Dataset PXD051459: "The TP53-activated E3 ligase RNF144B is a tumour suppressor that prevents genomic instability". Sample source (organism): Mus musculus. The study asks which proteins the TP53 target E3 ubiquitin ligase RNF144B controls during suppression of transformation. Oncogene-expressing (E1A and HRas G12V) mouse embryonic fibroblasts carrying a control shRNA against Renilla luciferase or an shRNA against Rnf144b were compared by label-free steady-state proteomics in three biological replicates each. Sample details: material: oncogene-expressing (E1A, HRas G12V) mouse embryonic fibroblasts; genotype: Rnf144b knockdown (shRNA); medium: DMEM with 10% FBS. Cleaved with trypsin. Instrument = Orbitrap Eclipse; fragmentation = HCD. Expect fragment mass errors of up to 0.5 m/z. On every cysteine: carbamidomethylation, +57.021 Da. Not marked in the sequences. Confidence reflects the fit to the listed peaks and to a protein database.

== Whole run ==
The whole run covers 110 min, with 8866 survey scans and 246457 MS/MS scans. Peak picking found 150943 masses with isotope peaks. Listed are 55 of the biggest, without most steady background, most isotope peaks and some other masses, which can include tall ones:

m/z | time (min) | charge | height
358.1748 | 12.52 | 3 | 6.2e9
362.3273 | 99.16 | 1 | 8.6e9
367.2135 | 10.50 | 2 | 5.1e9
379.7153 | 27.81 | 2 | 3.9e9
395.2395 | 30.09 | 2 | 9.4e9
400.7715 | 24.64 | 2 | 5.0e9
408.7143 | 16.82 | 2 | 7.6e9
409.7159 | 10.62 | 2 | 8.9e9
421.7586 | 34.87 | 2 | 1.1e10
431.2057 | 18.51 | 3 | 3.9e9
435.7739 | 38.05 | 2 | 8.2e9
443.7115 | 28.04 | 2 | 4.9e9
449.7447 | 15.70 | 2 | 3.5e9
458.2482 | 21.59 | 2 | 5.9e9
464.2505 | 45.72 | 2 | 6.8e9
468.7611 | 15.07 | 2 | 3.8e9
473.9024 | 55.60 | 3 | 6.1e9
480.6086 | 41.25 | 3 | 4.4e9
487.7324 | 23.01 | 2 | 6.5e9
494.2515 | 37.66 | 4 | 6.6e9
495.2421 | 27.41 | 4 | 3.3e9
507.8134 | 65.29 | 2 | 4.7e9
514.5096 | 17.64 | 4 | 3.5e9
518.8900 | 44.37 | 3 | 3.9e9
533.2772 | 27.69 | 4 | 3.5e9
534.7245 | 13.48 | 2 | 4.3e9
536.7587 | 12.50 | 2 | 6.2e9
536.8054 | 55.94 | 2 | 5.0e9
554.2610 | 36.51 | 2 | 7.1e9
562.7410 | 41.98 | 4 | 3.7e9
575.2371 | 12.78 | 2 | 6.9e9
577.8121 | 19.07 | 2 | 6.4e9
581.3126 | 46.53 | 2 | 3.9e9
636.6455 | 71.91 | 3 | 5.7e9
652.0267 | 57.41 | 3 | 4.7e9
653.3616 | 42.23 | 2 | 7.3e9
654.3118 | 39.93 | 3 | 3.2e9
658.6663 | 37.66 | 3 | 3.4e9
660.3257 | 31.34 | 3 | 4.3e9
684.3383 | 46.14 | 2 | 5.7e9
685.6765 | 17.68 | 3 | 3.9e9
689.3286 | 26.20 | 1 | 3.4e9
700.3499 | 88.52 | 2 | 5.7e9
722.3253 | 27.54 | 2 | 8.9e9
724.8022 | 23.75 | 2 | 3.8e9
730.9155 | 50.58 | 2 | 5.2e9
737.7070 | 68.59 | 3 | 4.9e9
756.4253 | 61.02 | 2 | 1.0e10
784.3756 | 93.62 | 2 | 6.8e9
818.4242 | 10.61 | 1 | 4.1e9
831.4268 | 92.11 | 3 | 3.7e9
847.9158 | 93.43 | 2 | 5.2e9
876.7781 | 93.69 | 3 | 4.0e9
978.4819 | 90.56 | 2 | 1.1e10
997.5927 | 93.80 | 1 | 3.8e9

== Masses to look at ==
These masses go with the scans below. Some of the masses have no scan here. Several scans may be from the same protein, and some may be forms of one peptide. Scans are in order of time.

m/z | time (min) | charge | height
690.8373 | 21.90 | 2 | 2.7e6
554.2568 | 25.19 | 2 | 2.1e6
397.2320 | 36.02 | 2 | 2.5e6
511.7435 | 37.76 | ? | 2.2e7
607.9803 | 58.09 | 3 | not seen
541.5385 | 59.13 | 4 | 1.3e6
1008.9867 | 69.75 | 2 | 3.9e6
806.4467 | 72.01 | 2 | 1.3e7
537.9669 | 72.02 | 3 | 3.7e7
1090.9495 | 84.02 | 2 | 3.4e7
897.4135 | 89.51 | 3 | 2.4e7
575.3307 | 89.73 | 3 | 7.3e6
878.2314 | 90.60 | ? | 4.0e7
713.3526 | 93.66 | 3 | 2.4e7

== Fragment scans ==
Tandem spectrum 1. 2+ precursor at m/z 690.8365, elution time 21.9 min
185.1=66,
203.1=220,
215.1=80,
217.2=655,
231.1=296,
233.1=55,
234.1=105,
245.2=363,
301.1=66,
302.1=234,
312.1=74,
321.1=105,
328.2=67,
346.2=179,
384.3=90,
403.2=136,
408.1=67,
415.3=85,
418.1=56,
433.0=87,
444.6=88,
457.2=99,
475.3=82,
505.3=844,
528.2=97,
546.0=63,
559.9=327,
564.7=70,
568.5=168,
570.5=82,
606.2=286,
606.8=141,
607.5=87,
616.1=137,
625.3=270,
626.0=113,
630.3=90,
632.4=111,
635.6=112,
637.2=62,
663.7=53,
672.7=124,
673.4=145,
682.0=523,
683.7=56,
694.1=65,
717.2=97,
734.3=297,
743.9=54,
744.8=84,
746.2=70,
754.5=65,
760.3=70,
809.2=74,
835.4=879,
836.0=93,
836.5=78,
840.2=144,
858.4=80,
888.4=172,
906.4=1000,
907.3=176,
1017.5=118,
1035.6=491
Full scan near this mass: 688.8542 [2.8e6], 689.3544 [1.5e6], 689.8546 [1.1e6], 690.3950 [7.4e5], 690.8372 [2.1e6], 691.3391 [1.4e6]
ID: LMTEATQTPSSSK
Match probability: 0.99
Could also be: none found
Fragment matches: 217.2 a2, 234.1 y2, 245.2 b2, 321.1 y3, 328.2 b3-H2O, 346.2 b3, 408.1 y4, 457.2 b4-H2O, 475.3 b4, 505.3 y5, 528.2 b5-H2O, 559.9 y11-H2O++, 606.2 y6, 682.0 p-H2O++, 734.3 y7, 835.4 y8, 858.4 b8-H2O, 888.4 y9-H2O, 906.4 y9, 907.3 y9 iso1, 1017.5 y10-H2O, 1035.6 y10

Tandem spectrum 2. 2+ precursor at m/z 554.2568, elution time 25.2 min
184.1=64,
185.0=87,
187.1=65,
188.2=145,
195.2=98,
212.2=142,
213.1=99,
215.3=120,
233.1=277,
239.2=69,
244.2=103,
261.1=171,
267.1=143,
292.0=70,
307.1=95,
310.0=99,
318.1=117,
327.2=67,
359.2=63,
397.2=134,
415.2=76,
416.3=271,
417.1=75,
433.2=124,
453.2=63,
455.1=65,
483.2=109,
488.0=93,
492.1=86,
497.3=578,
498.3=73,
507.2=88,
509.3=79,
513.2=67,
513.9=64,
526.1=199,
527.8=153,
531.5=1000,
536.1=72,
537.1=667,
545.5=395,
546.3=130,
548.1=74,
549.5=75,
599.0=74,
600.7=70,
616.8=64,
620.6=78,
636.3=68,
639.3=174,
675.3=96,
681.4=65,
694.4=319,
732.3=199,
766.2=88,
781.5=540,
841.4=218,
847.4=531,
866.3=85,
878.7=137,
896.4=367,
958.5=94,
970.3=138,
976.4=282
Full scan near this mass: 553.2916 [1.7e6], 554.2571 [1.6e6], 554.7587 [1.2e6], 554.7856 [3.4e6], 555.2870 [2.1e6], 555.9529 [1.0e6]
ID: NPDSYN(deam)GAIR
Match probability: 0.99
Could also be: none found
Fragment matches: 184.1 a2, 212.2 b2, 327.2 b3, 359.2 y3, 397.2 b4-NH3, 416.3 y4, 497.3 y9++, 531.5 y5, 545.5 p-H2O++, 675.3 b6-NH3, 694.4 y6, 732.3 b7-NH3, 781.5 y7, 896.4 y8

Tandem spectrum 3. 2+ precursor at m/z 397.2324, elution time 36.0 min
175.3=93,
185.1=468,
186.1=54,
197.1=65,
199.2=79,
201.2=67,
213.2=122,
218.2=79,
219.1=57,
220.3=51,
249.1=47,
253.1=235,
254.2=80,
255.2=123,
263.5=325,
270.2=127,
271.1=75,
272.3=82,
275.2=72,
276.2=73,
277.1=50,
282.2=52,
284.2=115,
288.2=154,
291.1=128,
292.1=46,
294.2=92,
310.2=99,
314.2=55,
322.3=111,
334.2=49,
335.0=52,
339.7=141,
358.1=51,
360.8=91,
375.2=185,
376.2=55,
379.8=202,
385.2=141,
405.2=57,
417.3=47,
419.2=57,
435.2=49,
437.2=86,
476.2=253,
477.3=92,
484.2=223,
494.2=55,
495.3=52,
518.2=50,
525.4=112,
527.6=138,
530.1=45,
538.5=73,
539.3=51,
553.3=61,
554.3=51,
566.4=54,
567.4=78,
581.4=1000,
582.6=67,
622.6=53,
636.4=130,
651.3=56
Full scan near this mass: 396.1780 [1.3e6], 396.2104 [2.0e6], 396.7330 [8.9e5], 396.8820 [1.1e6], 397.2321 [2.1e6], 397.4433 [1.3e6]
ID: DPPVLPR
Match probability: 0.99
Could also be: none found
Fragment matches: 175.3 y1, 185.1 a2, 213.2 b2, 255.2 y2-NH3, 272.3 y2, 282.2 a3, 310.2 b3, 339.7 y6++, 385.2 y3, 484.2 y4, 581.4 y5, 582.6 y5 iso1

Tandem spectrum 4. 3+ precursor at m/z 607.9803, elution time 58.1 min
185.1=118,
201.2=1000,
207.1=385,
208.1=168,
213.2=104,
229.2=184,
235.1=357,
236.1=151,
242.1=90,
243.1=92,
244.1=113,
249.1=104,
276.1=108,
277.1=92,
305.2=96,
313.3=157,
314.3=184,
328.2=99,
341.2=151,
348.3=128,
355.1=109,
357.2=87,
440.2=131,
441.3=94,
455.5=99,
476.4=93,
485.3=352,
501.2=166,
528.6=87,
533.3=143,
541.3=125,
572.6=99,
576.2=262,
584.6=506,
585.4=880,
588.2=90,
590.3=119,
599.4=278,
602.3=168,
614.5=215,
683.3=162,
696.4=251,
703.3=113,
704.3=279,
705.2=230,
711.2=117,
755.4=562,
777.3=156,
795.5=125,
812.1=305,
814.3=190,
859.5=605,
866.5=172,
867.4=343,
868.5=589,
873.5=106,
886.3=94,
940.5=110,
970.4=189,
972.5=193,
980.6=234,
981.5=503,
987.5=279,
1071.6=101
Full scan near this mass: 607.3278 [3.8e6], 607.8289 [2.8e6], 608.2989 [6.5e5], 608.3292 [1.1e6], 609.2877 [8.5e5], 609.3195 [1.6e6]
ID: SLLSGPVPGEASWTHQR
Match probability: 0.85
Could also be: none found
Fragment matches: 201.2 b2, 314.3 b3, 440.2 y3, 541.3 y4, 584.6 y10++, 602.3 p-H2O+++, 711.2 y13++, 814.3 y6, 1071.6 y9

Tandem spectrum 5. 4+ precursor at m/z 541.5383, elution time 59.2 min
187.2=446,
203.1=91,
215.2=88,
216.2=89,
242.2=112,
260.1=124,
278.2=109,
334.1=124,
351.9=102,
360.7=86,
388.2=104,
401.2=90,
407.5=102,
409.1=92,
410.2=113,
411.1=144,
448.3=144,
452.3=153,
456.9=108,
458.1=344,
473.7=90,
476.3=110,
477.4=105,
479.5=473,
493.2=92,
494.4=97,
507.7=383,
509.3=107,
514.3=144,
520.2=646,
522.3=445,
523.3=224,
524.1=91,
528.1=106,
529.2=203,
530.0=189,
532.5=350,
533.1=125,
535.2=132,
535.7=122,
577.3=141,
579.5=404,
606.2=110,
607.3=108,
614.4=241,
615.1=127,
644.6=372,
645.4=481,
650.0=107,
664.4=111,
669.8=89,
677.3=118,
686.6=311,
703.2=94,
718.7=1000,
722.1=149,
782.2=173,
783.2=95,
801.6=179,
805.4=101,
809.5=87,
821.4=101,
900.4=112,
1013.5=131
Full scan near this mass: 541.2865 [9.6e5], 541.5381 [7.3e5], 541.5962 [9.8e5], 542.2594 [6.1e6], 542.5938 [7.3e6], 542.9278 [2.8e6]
ID: TIHGIPTSQTLLQDHLEMK with an M+1 precursor
Match probability: 0.99
Could also be: none found
Fragment matches: 187.2 a2, 215.2 b2, 260.1 y2-H2O, 278.2 y2, 360.7 b7++, 409.1 b4, 410.2 y10+++, 520.2 y4, 522.3 b5, 614.4 y10++, 722.1 y12++, 900.4 y7, 1013.5 y8

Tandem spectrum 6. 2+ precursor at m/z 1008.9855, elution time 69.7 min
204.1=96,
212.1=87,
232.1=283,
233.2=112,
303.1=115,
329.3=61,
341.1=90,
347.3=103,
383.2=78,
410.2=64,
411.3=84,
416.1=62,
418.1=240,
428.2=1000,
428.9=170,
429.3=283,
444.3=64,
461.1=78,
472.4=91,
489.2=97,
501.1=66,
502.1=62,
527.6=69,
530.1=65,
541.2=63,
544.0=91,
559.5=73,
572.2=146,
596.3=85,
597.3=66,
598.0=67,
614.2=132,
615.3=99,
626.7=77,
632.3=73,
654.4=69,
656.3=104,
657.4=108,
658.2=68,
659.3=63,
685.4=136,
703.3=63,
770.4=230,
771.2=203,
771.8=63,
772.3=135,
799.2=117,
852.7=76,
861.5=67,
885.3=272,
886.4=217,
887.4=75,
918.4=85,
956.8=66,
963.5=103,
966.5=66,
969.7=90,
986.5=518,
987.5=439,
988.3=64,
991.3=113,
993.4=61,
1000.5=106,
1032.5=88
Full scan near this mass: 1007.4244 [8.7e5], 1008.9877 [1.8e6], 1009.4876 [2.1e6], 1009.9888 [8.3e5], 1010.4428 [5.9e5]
ID: ACADATLSQITN(deam)NIDPVGR
Match probability: 0.55
Could also be: ACADATLSQITNN(deam)IDPVGR [0.30]
Localization is not certain.
Fragment matches, assuming the first: 204.1 a2, 232.1 y2 or b2, 303.1 b3, 410.2 y4-H2O, 411.3 y4-NH3, 418.1 b4, 428.2 y4, 461.1 a5, 489.2 b5, 572.2 b6-H2O, 656.3 y6, 703.3 b7, 770.4 y7, 885.3 y8, 918.4 b9, 986.5 y9

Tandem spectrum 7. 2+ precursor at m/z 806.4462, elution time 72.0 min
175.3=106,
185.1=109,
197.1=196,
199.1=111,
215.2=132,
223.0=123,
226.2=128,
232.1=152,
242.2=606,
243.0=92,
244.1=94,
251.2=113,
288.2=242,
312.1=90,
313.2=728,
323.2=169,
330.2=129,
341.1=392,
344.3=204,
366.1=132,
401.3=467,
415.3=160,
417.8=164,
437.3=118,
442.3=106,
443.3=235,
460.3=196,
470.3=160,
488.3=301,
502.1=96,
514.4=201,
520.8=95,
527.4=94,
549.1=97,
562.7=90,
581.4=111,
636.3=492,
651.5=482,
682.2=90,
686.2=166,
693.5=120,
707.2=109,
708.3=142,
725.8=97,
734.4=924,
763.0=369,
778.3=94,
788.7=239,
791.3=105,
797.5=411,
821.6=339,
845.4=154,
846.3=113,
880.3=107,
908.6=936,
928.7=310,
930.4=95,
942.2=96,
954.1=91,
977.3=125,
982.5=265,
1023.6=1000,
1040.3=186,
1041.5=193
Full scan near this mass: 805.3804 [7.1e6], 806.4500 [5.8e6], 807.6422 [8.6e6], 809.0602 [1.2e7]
ID: SGPVFTDSGIHIILR
Match probability: 0.99
Could also be: none found
Fragment matches: 242.2 b3, 288.2 y2, 313.2 a4, 323.2 b4-H2O, 341.1 b4, 401.3 y3, 460.3 a5, 470.3 b5-H2O, 488.3 b5, 514.4 y4, 636.3 y11++, 651.5 y5, 734.4 y13++, 763.0 y14++, 797.5 p-H2O++, 821.6 y7, 908.6 y8, 1023.6 y9

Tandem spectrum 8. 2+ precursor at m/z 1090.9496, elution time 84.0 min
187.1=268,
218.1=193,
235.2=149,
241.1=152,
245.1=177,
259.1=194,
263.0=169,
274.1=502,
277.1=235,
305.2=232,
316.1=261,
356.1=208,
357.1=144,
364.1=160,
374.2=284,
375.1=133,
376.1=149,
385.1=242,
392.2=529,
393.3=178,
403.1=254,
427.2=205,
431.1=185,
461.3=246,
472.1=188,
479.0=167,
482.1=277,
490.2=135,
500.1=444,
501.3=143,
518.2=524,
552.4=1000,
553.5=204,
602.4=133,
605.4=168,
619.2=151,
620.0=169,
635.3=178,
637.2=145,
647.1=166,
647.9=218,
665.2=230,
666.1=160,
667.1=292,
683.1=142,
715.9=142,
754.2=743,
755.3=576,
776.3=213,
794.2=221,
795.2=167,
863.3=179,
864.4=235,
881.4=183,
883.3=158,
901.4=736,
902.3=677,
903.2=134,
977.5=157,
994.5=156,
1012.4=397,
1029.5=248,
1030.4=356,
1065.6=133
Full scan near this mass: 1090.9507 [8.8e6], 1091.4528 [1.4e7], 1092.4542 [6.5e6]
ID: SGEEDFESLASQFSDCSSAK
Match probability: 0.99
Could also be: none found
Fragment matches: 218.1 y2, 274.1 b3, 305.2 y3, 374.2 y4-H2O, 385.1 b4-H2O, 392.2 y4, 393.3 y4 iso1, 403.1 b4, 490.2 a5, 500.1 b5-H2O, 501.3 b5-H2O iso1, 518.2 b5, 552.4 y5, 553.5 y5 iso1, 637.2 a6, 665.2 b6, 667.1 y6, 754.2 y7, 776.3 b7-H2O, 794.2 b7, 863.3 b8-H2O, 881.4 b8, 901.4 y8, 994.5 b9, 1012.4 y9-NH3, 1029.5 y9

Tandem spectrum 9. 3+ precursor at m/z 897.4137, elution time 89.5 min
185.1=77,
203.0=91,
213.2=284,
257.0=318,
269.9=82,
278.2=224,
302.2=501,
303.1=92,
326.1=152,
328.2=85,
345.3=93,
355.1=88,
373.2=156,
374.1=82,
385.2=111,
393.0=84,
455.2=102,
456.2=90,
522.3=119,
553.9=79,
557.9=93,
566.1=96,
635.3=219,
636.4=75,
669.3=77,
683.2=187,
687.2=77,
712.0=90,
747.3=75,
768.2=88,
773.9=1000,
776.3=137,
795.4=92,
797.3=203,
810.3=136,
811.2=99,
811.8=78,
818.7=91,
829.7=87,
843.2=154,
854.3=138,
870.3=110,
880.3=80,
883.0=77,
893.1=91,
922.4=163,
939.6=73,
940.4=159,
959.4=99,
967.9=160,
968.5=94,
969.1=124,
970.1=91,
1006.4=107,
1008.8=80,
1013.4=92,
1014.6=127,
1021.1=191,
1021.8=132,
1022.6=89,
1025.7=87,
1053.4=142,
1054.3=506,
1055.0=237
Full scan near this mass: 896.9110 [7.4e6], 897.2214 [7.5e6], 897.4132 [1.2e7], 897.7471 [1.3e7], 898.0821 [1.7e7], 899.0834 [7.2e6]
ID: VAMAPDGNGGLYCALADHQ(deam)ILEDMK
Match probability: 0.60
Could also be: VAMAPDGN(deam)GGLYCALADHQILEDMK [0.30]
Localization is not certain.
Fragment matches, assuming the first: 278.2 y2, 302.2 b3, 345.3 a4, 373.2 b4, 522.3 y4, 635.3 y5, 636.4 y5 iso1, 795.4 b9-H2O, 939.6 y16++, 967.9 y17++, 1014.6 y8

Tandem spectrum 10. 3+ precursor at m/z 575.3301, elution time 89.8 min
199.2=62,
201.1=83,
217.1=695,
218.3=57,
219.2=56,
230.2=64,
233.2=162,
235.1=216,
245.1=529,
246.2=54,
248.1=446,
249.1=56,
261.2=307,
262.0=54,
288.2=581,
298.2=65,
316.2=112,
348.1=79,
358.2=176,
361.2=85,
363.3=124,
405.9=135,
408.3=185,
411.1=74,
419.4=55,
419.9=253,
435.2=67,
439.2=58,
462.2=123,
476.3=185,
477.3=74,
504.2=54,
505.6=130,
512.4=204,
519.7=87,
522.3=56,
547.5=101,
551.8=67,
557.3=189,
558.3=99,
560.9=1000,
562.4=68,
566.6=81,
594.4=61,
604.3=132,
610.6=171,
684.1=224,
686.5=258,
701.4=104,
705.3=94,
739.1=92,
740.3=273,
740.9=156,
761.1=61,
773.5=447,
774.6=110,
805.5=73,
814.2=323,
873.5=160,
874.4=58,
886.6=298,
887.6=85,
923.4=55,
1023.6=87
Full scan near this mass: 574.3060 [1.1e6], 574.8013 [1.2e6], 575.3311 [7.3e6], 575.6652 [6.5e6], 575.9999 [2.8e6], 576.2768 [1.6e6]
ID: PFIFVPHISPLLDTK
Match probability: 0.99
Could also be: none found
Fragment matches: 217.1 a2, 230.2 y2-H2O, 245.1 b2, 248.1 y2, 358.2 b3, 363.3 y3, 419.9 b7++, 476.3 y4, 512.4 y9++, 519.7 b9++, 551.8 y10-H2O++, 560.9 y10++, 604.3 b5, 610.6 y11++, 684.1 y12++, 686.5 y6, 701.4 b6, 739.1 b13++, 740.3 y13++, 773.5 y7, 774.6 y7 iso1, 814.2 y14++, 886.6 y8, 887.6 y8 iso1, 1023.6 y9

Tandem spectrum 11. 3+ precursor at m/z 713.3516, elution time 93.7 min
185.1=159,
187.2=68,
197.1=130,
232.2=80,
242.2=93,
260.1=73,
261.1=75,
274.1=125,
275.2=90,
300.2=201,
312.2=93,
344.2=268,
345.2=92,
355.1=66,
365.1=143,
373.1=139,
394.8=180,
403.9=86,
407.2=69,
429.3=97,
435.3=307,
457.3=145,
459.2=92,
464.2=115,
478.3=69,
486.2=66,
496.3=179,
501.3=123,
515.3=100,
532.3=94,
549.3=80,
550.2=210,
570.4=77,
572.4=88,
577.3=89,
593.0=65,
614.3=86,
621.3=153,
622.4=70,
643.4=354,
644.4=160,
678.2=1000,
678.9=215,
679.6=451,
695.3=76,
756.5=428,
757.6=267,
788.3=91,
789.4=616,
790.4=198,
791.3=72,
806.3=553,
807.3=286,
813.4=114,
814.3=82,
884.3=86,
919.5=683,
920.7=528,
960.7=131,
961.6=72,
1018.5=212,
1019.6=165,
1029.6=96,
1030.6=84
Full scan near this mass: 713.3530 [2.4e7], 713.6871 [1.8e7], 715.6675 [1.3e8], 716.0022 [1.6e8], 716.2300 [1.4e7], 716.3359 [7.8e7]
ID: LADPVFIGFCVLQGADCGAK
Match probability: 0.99
Could also be: none found
Fragment matches: 185.1 b2, 275.2 y3, 300.2 b3, 403.9 y8++, 407.2 b8++, 435.3 y4, 478.3 b5-H2O, 496.3 b5, 532.3 y5-H2O, 550.2 y5, 621.3 y6, 622.4 y6 iso1, 643.4 b6, 644.4 b6 iso1, 678.2 y7, 756.5 b7, 757.6 b7 iso1, 788.3 y8-H2O, 789.4 y8-NH3, 790.4 y8-NH3 iso1, 806.3 y8, 807.3 y8 iso1, 813.4 b8, 919.5 y9, 1018.5 y10, 1019.6 y10 iso1

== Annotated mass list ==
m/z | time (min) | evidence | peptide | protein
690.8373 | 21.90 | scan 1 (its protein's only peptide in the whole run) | LMTEATQTPSSSK | Nusap1 (rests on one peptide)
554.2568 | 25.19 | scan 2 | NPDSYN(deam)GAIR | Nudcd3
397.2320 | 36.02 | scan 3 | DPPVLPR | Nudcd3
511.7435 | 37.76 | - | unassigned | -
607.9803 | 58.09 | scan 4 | SLLSGPVPGEASWTHQR | Wdr91
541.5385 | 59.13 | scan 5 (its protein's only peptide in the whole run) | TIHGIPTSQTLLQDHLEMK with an M+1 precursor | Nusap1 (rests on one peptide)
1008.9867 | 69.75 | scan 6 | ACADATLSQITN(deam)NIDPVGR (site uncertain) | Gnb1
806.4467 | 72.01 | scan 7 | SGPVFTDSGIHIILR | Pin1
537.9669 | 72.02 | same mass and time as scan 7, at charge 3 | SGPVFTDSGIHIILR | Pin1
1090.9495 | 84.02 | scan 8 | SGEEDFESLASQFSDCSSAK | Pin1
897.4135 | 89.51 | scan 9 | VAMAPDGNGGLYCALADHQ(deam)ILEDMK (site uncertain) | Uap1l1
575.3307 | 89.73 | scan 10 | PFIFVPHISPLLDTK | Scrn3
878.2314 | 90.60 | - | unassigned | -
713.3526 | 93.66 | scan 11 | LADPVFIGFCVLQGADCGAK | Uap1l1

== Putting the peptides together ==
- Scans 1 and 5: 2 peptides of Nucleolar and spindle-associated protein 1 (Nusap1, Q9ERH4). These scans cover residues 95-113 and 327-339 of its 427 residues.
- Scans 2 and 3: 2 peptides of NudC domain-containing protein 3 (Nudcd3, Q8R1N4). These scans cover residues 166-172 and 180-189 of its 363 residues.
- Scans 7 and 8: 2 peptides of Peptidyl-prolyl cis-trans isomerase NIMA-interacting 1 (Pin1, Q9QUR7). These scans cover residues 100-119 and 149-163 of its 165 residues.
- Scans 9 and 11: 2 peptides of UDP-N-acetylhexosamine pyrophosphorylase-like protein 1 (Uap1l1, Q3TW96). These scans cover residues 219-243 and 262-281 of its 507 residues.